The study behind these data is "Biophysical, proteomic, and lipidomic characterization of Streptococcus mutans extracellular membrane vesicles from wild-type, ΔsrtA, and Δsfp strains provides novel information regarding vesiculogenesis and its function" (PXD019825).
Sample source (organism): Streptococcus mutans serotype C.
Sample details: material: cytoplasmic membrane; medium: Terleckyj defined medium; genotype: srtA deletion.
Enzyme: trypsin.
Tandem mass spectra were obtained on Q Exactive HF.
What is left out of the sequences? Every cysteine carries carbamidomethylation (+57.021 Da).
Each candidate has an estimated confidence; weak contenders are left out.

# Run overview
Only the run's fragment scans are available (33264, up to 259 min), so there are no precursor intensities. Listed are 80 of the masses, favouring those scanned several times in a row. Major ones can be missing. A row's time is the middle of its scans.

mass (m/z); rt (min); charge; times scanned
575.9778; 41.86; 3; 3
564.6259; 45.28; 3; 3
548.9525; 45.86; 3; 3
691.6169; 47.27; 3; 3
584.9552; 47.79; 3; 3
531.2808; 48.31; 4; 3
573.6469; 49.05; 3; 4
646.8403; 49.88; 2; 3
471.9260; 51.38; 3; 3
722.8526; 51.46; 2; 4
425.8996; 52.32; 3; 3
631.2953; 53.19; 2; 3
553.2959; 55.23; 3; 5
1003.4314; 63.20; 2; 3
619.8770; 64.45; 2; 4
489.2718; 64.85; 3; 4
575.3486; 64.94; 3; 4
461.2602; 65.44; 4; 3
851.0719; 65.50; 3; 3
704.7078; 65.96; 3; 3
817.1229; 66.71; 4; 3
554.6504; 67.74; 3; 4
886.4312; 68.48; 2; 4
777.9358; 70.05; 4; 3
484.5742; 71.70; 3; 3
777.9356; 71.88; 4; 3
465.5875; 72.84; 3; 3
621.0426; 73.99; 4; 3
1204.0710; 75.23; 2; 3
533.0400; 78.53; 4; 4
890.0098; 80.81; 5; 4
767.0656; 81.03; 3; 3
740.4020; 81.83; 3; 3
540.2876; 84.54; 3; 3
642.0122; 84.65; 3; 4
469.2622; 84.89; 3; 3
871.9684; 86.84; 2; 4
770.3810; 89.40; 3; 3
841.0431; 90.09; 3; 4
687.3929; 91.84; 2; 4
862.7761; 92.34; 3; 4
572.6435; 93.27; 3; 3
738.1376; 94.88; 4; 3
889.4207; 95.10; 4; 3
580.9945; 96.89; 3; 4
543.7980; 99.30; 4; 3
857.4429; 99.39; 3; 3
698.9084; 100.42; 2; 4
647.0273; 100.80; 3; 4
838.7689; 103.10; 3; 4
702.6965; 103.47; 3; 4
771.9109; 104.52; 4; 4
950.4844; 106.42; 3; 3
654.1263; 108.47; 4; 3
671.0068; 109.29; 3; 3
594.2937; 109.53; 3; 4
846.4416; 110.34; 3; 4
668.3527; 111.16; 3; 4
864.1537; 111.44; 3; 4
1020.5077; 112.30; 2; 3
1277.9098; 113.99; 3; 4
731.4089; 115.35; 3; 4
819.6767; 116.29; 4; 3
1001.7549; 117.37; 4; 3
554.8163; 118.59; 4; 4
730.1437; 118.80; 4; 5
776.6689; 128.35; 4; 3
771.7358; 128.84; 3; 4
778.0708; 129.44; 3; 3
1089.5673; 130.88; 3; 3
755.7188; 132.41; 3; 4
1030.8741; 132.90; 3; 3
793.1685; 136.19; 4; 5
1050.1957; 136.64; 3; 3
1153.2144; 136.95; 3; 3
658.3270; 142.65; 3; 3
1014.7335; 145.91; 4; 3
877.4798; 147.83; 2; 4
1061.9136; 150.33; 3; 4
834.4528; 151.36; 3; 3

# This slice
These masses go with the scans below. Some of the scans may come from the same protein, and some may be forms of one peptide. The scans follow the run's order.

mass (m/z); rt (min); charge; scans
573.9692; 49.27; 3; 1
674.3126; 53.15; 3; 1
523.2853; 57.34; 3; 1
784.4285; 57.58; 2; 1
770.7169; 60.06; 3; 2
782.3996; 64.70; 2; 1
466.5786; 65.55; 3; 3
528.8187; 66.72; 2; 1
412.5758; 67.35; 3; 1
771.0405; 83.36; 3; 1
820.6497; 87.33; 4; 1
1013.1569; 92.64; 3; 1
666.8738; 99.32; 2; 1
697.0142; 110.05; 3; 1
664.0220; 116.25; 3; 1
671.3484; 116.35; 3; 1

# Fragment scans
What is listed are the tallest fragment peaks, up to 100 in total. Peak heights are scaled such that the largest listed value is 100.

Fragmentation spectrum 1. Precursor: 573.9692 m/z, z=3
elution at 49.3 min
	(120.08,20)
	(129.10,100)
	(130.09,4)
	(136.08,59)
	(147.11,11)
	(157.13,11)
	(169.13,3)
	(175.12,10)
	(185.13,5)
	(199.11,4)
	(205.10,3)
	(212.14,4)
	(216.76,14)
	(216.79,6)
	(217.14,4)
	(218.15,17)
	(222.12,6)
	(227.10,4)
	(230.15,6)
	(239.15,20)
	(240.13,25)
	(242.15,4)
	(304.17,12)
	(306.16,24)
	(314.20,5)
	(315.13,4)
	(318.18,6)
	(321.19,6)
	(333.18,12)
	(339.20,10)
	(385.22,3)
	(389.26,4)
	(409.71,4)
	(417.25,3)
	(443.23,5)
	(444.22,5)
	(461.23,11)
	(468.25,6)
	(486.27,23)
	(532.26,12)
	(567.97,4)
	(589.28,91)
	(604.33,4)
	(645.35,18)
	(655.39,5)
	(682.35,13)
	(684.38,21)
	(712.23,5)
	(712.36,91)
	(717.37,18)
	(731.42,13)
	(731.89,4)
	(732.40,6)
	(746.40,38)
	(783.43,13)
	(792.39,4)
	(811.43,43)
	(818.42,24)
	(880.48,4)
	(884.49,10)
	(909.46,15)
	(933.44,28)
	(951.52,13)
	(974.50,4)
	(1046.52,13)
Peak identities:
m/z 129.10: y1-H2O
m/z 130.09: y1-NH3
m/z 136.08: immonium Y
m/z 147.11: y1
m/z 218.15: y2
m/z 315.13: internal QDA
m/z 333.18: y3
m/z 385.22: b3
m/z 443.23: y4-H2O
m/z 461.23: y4
m/z 468.25: b4-H2O
m/z 486.27: b4
m/z 567.97: precursor-H2O+++
m/z 645.35: y6
m/z 712.36: b6
m/z 746.40: y7
m/z 783.43: a7
m/z 811.43: b7
m/z 909.46: y8
m/z 974.50: b8
Suggested sequence: REVTPEVYTAIQDAK, firm
Looks chimeric with: QKVGFLLDTKGPEMR, charge 3, m/z 573.65; its peaks: y1 175.12, y2 306.16, y5 589.28, y6 717.37, y7 818.42, y8 933.44, y9 1046.52

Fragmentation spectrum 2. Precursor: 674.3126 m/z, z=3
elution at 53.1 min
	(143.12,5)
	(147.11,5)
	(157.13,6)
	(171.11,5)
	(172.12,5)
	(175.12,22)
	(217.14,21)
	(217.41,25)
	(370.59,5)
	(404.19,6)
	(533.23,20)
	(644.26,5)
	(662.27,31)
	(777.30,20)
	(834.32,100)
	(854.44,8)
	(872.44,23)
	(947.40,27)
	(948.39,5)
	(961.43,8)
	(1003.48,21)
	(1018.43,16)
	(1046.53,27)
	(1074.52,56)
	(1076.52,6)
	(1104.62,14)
Peak identities:
m/z 143.12: a2
m/z 171.11: b2
m/z 175.12: y1
m/z 404.19: y3
m/z 533.23: y4
m/z 644.26: y5-H2O
m/z 662.27: y5
m/z 777.30: y6
m/z 834.32: y7
m/z 854.44: b8-H2O
m/z 872.44: b8
m/z 947.40: y8
m/z 1003.48: b9
m/z 1018.43: y9
m/z 1046.53: a10
m/z 1074.52: b10
Suggested sequence: LGLSRDETMAIGDEENDR, firm

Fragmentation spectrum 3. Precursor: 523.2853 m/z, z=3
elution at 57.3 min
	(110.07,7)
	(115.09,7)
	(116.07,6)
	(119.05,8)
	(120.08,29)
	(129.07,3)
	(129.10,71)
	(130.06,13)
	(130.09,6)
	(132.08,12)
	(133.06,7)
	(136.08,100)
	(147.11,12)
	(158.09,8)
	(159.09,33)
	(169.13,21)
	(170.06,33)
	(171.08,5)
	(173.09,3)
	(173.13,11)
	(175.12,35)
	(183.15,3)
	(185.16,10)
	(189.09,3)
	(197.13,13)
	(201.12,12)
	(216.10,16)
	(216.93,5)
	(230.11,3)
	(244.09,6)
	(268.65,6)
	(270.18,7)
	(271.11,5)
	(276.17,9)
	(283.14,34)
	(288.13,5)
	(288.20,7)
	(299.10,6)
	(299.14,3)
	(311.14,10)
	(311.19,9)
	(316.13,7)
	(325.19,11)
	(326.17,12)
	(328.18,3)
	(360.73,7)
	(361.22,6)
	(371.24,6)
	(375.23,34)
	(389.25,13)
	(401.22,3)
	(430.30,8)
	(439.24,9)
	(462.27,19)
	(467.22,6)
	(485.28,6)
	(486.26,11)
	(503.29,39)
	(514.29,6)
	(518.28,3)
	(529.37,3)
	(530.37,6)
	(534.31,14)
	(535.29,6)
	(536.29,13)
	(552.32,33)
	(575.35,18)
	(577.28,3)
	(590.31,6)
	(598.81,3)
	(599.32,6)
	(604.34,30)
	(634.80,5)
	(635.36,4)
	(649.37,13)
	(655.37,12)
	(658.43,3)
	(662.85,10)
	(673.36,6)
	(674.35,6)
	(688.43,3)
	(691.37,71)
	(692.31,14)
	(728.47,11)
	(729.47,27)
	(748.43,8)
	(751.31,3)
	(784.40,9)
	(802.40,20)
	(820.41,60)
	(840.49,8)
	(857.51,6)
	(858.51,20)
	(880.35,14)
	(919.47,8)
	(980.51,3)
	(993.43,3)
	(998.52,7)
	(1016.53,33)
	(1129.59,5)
Peak identities:
m/z 120.08: immonium F
m/z 136.08: immonium Y
m/z 158.09: y1-NH3
m/z 169.13: internal PV-CO
m/z 171.08: internal ST-H2O
m/z 173.13: internal SL-CO
m/z 175.12: y1
m/z 189.09: internal ST
m/z 197.13: internal PV
m/z 201.12: internal SL
m/z 230.11: internal TQ
m/z 276.17: internal FK
m/z 283.14: a2
m/z 288.20: y2
m/z 311.14: b2
m/z 325.19: b5++
m/z 326.17: internal PVE
m/z 375.23: y3
m/z 389.25: internal FKL
m/z 485.28: y4-H2O
m/z 503.29: y4
m/z 534.31: b4-H2O
m/z 535.29: b4-NH3
m/z 552.32: b4
m/z 604.34: y5
m/z 649.37: b5
m/z 673.36: y6-H2O
m/z 691.37: y6
m/z 748.43: b6
m/z 802.40: y7-H2O
m/z 820.41: y7
m/z 919.47: y8
m/z 998.52: y9-H2O
m/z 1016.53: y9
Suggested sequence: YFKLPVESTQSLR, firm

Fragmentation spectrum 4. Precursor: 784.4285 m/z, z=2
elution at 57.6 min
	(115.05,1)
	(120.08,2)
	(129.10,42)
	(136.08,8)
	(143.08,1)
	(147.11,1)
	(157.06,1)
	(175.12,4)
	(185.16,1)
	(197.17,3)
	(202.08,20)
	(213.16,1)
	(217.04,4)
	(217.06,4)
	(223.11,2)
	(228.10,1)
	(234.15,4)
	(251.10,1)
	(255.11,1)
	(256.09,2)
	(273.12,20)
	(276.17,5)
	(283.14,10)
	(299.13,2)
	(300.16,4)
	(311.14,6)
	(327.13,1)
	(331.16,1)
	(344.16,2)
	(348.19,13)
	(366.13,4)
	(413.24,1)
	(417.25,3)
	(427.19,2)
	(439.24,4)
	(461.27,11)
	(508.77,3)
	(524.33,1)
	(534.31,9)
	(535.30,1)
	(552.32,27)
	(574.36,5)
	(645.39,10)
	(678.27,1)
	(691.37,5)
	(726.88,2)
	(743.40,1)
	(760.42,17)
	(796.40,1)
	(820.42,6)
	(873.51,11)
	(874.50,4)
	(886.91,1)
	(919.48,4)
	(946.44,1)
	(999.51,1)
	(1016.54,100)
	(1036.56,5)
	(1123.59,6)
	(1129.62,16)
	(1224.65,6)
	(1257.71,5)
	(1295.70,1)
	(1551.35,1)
The same neutral mass as scan 3, at another charge and at about the same time. Shared peaks include that scan's b2, b4, y1, y6, y7, y8 and y9.
Peak identities:
m/z 120.08: immonium F
m/z 136.08: immonium Y
m/z 175.12: y1
m/z 276.17: internal FK
m/z 283.14: a2
m/z 311.14: b2
m/z 439.24: b3
m/z 508.77: y9++
m/z 524.33: a4
m/z 534.31: b4-H2O
m/z 552.32: b4
m/z 691.37: y6
m/z 820.42: y7
m/z 919.48: y8
m/z 999.51: y9-NH3
m/z 1016.54: y9
m/z 1129.62: y10
m/z 1257.71: y11
Suggested sequence: YFKLPVESTQSLR, firm

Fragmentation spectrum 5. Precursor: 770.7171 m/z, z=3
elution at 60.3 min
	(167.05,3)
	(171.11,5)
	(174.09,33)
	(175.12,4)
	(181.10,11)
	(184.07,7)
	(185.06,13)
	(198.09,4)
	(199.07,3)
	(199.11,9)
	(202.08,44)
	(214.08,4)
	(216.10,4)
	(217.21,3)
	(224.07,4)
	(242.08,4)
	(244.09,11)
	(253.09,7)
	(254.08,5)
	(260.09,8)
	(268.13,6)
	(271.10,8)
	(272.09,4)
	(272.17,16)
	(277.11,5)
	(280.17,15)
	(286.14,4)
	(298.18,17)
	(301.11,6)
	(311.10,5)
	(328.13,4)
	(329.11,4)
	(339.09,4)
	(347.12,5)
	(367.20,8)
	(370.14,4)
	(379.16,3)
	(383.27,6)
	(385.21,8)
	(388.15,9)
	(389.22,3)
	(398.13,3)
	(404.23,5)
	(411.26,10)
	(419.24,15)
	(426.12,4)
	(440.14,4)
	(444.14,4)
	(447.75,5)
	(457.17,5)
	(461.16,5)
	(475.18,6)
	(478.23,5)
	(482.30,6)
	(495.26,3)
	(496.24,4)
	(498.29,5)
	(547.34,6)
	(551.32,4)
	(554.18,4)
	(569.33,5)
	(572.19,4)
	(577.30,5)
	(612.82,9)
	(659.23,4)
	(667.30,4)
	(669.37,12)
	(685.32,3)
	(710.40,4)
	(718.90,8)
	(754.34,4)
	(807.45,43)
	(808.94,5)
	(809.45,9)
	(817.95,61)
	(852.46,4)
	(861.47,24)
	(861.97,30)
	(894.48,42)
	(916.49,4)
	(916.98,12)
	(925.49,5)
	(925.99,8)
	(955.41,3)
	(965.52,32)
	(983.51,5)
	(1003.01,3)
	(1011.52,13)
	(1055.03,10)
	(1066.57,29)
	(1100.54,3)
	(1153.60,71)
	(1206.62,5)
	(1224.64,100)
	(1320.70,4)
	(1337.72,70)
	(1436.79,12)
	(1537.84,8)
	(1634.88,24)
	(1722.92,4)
Peak identities: -
Suggested sequence: no reliable match

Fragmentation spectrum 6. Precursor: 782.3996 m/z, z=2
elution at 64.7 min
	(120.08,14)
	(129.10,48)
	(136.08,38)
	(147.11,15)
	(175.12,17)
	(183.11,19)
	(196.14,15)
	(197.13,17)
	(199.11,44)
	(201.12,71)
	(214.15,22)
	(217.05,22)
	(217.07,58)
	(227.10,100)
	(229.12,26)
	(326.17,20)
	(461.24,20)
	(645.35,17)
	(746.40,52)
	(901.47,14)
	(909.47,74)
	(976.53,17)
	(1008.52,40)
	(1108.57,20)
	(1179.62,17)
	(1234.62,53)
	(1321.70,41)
Against scan 1, this peptide measures about 156.10 Da lighter. Recurring here: that scan's y1, y4, y6, y7 and y8. Shifted by that mass: that scan's b3 to 229.12 (b2 here).
Peak identities:
m/z 129.10: y1-H2O
m/z 136.08: immonium Y
m/z 147.11: y1
m/z 199.11: internal TP
m/z 201.12: a2
m/z 227.10: internal PE
m/z 229.12: b2
m/z 326.17: internal PEV
m/z 461.24: y4
m/z 645.35: y6
m/z 746.40: y7
m/z 909.47: y8
m/z 1008.52: y9
m/z 1234.62: y11
Suggested sequence: EVTPEVYTAIQDAK, firm

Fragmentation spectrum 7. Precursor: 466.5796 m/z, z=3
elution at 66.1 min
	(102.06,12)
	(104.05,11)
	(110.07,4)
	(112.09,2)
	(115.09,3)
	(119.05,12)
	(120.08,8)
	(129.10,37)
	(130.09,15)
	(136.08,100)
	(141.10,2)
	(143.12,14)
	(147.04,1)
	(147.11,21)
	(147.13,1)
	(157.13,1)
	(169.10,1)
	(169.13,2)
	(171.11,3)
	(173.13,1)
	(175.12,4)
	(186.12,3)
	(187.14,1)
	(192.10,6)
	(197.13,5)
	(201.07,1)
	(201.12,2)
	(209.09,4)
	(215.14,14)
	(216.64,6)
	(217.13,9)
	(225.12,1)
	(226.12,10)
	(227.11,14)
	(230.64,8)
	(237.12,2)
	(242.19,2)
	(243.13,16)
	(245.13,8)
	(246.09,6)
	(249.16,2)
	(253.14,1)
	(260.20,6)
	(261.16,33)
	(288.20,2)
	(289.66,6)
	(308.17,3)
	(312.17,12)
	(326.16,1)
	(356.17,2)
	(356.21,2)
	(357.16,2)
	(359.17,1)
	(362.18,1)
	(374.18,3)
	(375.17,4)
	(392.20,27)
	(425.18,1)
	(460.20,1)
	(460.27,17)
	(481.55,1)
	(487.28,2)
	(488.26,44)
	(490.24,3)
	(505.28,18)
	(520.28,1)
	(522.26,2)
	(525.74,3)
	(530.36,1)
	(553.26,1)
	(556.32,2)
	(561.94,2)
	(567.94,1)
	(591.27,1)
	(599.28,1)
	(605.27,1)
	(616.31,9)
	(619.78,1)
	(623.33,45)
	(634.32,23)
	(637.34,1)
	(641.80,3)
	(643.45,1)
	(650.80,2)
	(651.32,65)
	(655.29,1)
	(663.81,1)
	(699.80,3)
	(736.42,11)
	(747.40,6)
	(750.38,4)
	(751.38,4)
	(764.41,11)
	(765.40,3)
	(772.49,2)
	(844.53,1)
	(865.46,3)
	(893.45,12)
Peak identities:
m/z 102.06: immonium E
m/z 104.05: immonium M
m/z 112.09: immonium R-NH3
m/z 120.08: immonium F
m/z 129.10: y1-H2O
m/z 130.09: y1-NH3
m/z 136.08: immonium Y
m/z 147.11: y1
m/z 215.14: internal LE-CO
m/z 217.13: internal PF-CO
m/z 225.12: internal LE-H2O
m/z 227.11: b2-NH3
m/z 243.13: internal LE
m/z 245.13: internal PF
m/z 246.09: internal MN
m/z 253.14: y4++
m/z 261.16: y2
m/z 326.16: b5++
m/z 356.21: internal LEI
m/z 359.17: internal IMN
m/z 375.17: y3-NH3
m/z 392.20: y3
m/z 460.27: a4
m/z 488.26: b4
m/z 505.28: y4
m/z 616.31: y5-H2O
m/z 623.33: a5
m/z 634.32: y5
m/z 651.32: b5
m/z 736.42: a6
m/z 747.40: y6
m/z 764.41: b6
m/z 865.46: a7
m/z 893.45: b7
Suggested sequence: SRPFYLEIMNK, firm

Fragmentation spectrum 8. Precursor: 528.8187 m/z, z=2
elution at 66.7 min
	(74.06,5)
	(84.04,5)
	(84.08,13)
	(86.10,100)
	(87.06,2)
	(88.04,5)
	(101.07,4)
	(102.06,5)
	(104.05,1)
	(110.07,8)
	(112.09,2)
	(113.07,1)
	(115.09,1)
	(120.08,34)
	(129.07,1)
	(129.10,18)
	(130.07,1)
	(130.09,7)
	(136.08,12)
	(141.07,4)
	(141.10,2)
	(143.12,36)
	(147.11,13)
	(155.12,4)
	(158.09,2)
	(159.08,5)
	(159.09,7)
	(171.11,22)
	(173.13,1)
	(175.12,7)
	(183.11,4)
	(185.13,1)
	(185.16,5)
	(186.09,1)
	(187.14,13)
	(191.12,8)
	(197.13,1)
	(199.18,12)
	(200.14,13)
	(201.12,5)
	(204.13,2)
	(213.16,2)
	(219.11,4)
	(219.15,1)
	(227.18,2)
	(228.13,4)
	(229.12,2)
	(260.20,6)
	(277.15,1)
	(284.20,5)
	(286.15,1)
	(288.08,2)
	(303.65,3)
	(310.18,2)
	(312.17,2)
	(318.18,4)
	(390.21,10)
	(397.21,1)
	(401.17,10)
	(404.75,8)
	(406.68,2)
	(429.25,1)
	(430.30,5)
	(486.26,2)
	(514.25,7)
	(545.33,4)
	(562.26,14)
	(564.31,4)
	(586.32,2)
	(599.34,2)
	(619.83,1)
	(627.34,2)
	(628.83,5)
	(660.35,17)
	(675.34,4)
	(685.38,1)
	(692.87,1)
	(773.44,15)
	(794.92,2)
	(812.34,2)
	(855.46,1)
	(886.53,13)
Peak identities:
m/z 84.08: immonium K-NH3
m/z 86.10: immonium L/I
m/z 88.04: immonium D
m/z 129.10: y1-H2O
m/z 130.09: y1-NH3
m/z 143.12: a2
m/z 147.11: y1
m/z 171.11: b2
m/z 185.16: internal VL-CO
m/z 199.18: internal LI-CO
m/z 201.12: internal ID-CO
m/z 213.16: internal VL
m/z 227.18: internal LI
m/z 229.12: internal ID
m/z 260.20: y2
m/z 284.20: b3
m/z 288.08: internal DDG
m/z 401.17: internal IDDG
m/z 430.30: y4
m/z 545.33: y5
m/z 599.34: a6
m/z 627.34: b6
m/z 660.35: y6
m/z 773.44: y7
m/z 886.53: y8
Suggested sequence: AVLIDDGLIK, firm

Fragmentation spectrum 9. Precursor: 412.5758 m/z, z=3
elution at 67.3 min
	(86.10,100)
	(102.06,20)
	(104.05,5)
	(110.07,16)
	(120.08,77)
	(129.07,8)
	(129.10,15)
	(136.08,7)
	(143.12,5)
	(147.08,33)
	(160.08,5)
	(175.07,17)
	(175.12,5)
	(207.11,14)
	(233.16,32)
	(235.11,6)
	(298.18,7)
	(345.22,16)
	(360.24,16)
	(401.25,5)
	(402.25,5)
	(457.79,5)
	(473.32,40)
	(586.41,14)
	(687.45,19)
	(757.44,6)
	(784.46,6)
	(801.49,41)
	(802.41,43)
Peak identities:
m/z 86.10: immonium L/I
m/z 120.08: immonium F
m/z 129.10: y1-H2O
m/z 147.08: a2
m/z 175.07: b2
m/z 207.11: internal SF-CO
m/z 235.11: internal SF
m/z 360.24: y3
m/z 401.25: y7++
m/z 457.79: y8++
m/z 473.32: y4
m/z 586.41: y5
m/z 687.45: y6
m/z 784.46: y7-NH3
m/z 801.49: y7
Suggested sequence: SSFINTLLGRK, firm

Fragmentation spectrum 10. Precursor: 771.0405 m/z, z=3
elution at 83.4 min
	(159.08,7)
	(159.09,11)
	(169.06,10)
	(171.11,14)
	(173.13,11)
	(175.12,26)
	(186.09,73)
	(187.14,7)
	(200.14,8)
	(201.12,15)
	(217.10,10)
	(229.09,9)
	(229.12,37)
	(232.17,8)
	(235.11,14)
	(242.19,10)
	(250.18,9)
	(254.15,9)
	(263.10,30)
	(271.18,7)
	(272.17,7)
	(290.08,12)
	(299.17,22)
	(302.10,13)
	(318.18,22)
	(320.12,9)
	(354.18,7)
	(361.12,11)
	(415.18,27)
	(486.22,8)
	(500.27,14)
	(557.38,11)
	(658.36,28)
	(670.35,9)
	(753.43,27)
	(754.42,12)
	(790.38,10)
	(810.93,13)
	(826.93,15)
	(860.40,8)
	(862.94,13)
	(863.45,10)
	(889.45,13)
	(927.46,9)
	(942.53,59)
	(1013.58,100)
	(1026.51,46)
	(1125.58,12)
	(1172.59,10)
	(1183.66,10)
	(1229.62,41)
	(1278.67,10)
Peak identities:
m/z 169.06: b2-NH3
m/z 186.09: b2
m/z 271.18: a3
m/z 299.17: b3
m/z 415.18: internal GLDE
m/z 790.38: y7
m/z 826.93: y15++
m/z 889.45: y8
m/z 1026.51: y9
m/z 1125.58: y10
Suggested sequence: ANICEAGLDELVHVQQANAMK, good

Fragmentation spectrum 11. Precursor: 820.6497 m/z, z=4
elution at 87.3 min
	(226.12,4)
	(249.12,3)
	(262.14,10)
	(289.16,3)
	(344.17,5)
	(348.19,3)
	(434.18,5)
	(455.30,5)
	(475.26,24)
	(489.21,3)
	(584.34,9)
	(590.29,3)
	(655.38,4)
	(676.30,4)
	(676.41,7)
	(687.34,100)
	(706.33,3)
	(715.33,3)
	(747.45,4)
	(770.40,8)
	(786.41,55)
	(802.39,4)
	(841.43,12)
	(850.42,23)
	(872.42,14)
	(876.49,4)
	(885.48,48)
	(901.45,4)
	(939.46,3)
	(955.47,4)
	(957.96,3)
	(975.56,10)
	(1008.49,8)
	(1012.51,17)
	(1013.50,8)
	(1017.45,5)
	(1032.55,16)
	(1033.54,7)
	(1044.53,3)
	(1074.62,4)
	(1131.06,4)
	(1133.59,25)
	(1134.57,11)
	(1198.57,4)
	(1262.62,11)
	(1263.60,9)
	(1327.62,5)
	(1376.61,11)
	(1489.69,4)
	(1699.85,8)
Peak identities:
m/z 226.12: b2-H2O
m/z 262.14: y2
m/z 434.18: y4
m/z 676.30: y6
m/z 841.43: y15-H2O++
m/z 850.42: y15++
m/z 872.42: b8
m/z 957.96: y17++
m/z 1008.49: y18++
m/z 1131.06: y21++
m/z 1376.61: y12
m/z 1489.69: y13
m/z 1699.85: y15
Suggested sequence: DKQGQMLAFSSATNTPIISINRDDLEGDDK, good

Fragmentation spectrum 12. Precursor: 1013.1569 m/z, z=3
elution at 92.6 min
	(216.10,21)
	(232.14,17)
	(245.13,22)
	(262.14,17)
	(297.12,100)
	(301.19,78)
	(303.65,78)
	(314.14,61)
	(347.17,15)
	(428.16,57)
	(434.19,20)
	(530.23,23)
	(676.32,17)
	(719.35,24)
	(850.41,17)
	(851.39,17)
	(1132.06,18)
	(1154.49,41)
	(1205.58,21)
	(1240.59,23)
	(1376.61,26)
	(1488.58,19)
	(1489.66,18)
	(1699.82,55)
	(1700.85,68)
Peak identities:
m/z 216.10: internal TN
m/z 262.14: y2
m/z 297.12: b3-NH3
m/z 314.14: b3
m/z 428.16: b4-NH3
m/z 434.19: y4
m/z 676.32: y6
m/z 850.41: y15++
m/z 1376.61: y12
m/z 1699.82: y15
Suggested sequence: QGQMLAFSSATNTPIISINRDDLEGDDK picked at isotope +1, tentative; else QGQMLAFSSATN[Deamidated]TPIISINRDDLEGDDK, speculative
Either deamidation, or the instrument picked a heavier isotope.

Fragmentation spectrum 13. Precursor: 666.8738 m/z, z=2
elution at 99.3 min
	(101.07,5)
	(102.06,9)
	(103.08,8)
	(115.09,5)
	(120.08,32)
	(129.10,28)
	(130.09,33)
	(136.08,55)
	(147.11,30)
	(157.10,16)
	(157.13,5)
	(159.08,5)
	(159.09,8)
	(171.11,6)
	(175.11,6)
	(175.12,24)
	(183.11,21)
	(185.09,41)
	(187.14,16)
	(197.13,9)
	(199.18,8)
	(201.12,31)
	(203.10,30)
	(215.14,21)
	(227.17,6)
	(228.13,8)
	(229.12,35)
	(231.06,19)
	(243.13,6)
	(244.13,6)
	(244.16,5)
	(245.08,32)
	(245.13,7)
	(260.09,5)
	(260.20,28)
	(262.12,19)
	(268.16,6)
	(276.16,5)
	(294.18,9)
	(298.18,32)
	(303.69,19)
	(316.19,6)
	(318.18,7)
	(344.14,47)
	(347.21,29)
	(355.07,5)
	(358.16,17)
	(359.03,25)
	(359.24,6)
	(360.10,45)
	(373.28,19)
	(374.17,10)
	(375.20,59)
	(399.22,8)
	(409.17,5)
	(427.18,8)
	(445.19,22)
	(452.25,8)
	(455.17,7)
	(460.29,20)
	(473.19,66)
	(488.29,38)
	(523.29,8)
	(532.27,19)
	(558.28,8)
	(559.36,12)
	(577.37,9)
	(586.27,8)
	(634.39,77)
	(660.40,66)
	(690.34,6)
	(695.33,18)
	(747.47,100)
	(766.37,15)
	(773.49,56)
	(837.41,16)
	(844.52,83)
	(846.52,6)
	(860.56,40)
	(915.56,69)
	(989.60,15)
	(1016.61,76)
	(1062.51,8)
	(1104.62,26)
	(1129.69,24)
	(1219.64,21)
Peak identities:
m/z 102.06: immonium E
m/z 120.08: immonium F
m/z 129.10: y1-H2O
m/z 130.09: y1-NH3
m/z 147.11: y1
m/z 201.12: a2
m/z 228.13: internal IGG
m/z 229.12: b2
m/z 260.20: y2
m/z 262.12: internal GGF
m/z 318.18: internal GFI
m/z 344.14: b3
m/z 358.16: internal DEI
m/z 360.10: internal DDE
m/z 373.28: y3
m/z 375.20: internal IGGF
m/z 445.19: a4
m/z 455.17: b4-H2O
m/z 473.19: b4
m/z 558.28: a5
m/z 577.37: y5
m/z 586.27: b5
m/z 634.39: y6
m/z 747.47: y7
m/z 860.56: y8
m/z 989.60: y9
m/z 1104.62: y10
Suggested sequence: IDDEIIGGFIIK, firm
Looks chimeric with: TTLTAAITTVLAR, charge 2, m/z 666.40; its peaks: y1 175.12, b2 203.10, b3 316.19, y3 359.24, y6 660.40, y7 773.49, y8 844.52, y9 915.56, y10 1016.61, y11 1129.69

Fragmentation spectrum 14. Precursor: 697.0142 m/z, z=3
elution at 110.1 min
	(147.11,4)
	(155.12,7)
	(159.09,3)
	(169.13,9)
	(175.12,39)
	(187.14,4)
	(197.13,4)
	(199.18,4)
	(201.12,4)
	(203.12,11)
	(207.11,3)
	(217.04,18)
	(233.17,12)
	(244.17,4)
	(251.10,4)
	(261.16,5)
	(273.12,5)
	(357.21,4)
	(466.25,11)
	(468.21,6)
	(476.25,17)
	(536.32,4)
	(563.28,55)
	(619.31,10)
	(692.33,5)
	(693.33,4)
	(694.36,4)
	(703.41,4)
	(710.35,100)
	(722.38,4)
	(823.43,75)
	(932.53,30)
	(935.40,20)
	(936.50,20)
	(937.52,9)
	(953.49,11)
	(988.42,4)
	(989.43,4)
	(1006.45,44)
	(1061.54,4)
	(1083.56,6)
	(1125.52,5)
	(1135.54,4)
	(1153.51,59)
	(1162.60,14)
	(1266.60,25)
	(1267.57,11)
Peak identities:
m/z 175.12: y1
m/z 233.17: internal FI-CO
m/z 261.16: internal FI
m/z 273.12: y2-NH3
m/z 357.21: b3
m/z 468.21: b8++
m/z 476.25: y4
m/z 563.28: y5
m/z 619.31: b5
m/z 692.33: y6-H2O
m/z 710.35: y6
m/z 823.43: y7
m/z 935.40: b8
m/z 989.43: b9-NH3
m/z 1006.45: b9
m/z 1125.52: a10
m/z 1153.51: b10
m/z 1266.60: b11
Suggested sequence: KLDFDSNDAFIIFSSVDR, firm

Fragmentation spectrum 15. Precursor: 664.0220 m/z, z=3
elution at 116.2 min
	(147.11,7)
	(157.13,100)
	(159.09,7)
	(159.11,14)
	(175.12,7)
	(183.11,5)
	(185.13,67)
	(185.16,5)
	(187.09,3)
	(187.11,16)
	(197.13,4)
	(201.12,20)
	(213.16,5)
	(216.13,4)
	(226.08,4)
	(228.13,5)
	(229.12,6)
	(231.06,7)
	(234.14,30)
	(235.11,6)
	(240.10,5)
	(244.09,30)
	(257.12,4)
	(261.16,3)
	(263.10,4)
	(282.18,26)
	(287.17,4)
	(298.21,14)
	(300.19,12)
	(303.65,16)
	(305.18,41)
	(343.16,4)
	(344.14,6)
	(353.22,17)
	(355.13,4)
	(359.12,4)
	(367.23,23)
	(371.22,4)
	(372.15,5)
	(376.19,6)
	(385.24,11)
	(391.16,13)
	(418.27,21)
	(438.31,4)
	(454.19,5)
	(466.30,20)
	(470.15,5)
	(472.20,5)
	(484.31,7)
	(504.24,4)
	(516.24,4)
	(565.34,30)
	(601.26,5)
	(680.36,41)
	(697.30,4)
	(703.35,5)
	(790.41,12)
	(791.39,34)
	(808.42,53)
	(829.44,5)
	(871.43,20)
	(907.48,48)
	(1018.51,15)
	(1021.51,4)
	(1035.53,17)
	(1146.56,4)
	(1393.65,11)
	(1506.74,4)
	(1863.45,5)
Peak identities:
m/z 147.11: y1
m/z 157.13: a2
m/z 159.11: internal SV-CO
m/z 185.13: b2
m/z 185.16: internal VL-CO
m/z 187.11: internal SV
m/z 201.12: y4-NH3++
m/z 213.16: internal VL
m/z 216.13: y2-H2O
m/z 228.13: internal QV
m/z 229.12: internal LD
m/z 231.06: internal DD
m/z 234.14: y2
m/z 235.11: internal DF-CO
m/z 244.09: internal DQ
m/z 257.12: internal QQ
m/z 261.16: internal FL
m/z 263.10: internal DF
m/z 282.18: internal LSV-H2O
m/z 287.17: y3-H2O
m/z 298.21: b3
m/z 300.19: internal LSV
m/z 305.18: y3
m/z 343.16: internal VQD
m/z 344.14: internal LDD
m/z 359.12: internal DDQ
m/z 367.23: b4-H2O
m/z 372.15: internal DQQ
m/z 376.19: internal DFL
m/z 385.24: b4
m/z 391.16: internal QDF
m/z 418.27: y4
m/z 466.30: b5-H2O
m/z 472.20: internal LDDQ
m/z 484.31: b5
m/z 504.24: internal QDFL
m/z 565.34: y5
m/z 680.36: y6
m/z 790.41: y7-H2O
m/z 791.39: y7-NH3
m/z 808.42: y7
m/z 907.48: y8
m/z 1018.51: y9-NH3
m/z 1035.53: y9
m/z 1146.56: y10-NH3
m/z 1393.65: y12
m/z 1506.74: y13
Suggested sequence: AILSVLDDQQVQDFLASK, firm

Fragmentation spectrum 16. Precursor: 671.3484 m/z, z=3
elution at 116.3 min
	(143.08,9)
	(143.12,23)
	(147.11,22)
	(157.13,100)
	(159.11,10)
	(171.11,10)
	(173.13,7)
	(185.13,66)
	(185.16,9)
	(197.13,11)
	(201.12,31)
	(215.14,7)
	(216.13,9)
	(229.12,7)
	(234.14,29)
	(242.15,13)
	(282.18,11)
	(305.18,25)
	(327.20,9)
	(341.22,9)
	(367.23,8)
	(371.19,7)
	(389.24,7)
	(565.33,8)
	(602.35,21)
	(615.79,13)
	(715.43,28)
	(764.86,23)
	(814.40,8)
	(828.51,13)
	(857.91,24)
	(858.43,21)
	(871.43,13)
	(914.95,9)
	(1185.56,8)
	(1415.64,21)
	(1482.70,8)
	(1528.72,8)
Against scan 15, the neutral mass is about 21.98 Da heavier. The peaks in common include scan 15's b2, y1, y2, y3 and y5. Shifted by that mass: scan 15's y12 to 1415.64, y13 to 1528.72.
Peak identities:
m/z 147.11: y1
m/z 157.13: a2
m/z 185.13: b2
m/z 201.12: y4-NH3++
m/z 216.13: y2-H2O
m/z 234.14: y2
m/z 305.18: y3
m/z 367.23: b4-H2O
m/z 565.33: y5
m/z 764.86: y13++
m/z 814.40: y14++
m/z 857.91: y15++
m/z 1415.64: y12
m/z 1528.72: y13
Suggested sequence: AILSVLDDQQVQDFLASK with a sodium ion in place of a proton (+21.982 Da); the site is not settled, good

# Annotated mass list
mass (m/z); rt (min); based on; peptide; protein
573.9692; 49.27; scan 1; REVTPEVYTAIQDAK; Sugar-phosphatase (Q8DV06)
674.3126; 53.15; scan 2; LGLSRDETMAIGDEENDR; Sugar-phosphatase (Q8DV06)
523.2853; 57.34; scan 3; YFKLPVESTQSLR; rgpDc
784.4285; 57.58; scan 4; YFKLPVESTQSLR; rgpDc
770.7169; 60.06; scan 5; no label; -
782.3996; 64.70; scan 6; EVTPEVYTAIQDAK; Sugar-phosphatase (Q8DV06)
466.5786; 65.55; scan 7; SRPFYLEIMNK; Sugar-phosphatase (Q8DV06)
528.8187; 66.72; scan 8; AVLIDDGLIK; rgpDc
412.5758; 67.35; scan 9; SSFINTLLGRK; engB
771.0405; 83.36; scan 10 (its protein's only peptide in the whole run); ANICEAGLDELVHVQQANAMK; Methyltransferase domain-containing protein (A0AAX1K4E8) (rests on one peptide)
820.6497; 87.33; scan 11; DKQGQMLAFSSATNTPIISINRDDLEGDDK; rgpDc
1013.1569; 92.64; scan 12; QGQMLAFSSATNTPIISINRDDLEGDDK picked at isotope +1 (only a guess); rgpDc, if the peptide is right
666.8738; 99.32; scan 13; IDDEIIGGFIIK; atpH
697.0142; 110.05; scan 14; KLDFDSNDAFIIFSSVDR; engB
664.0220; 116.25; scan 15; AILSVLDDQQVQDFLASK; atpH
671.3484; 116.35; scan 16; AILSVLDDQQVQDFLASK with a sodium ion in place of a proton (+21.982 Da); the site is not settled; atpH

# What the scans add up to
- Scans 1, 2, 6 and 7: 4 peptides of Sugar-phosphatase (SMU_718c, Q8DV06). These scans cover residues 19-33, 182-192 and 207-224 of its 269 residues.
- Scans 3, 4, 8 and 11: 3 peptides of ABC transporter ATP-binding protein (rgpDc, O82876). These scans cover residues 16-28, 221-230 and 357-386 of its 405 residues. Scan 12 may belong here too.
- Scans 9 and 14: 2 peptides of Probable GTP-binding protein EngB (engB, Q8DUH9). These scans cover residues 41-51 and 166-183 of its 197 residues.
- Scans 13, 15 and 16: 2 peptides of ATP synthase subunit delta (atpH, P95786). These scans cover residues 35-52 and 145-156 of its 178 residues.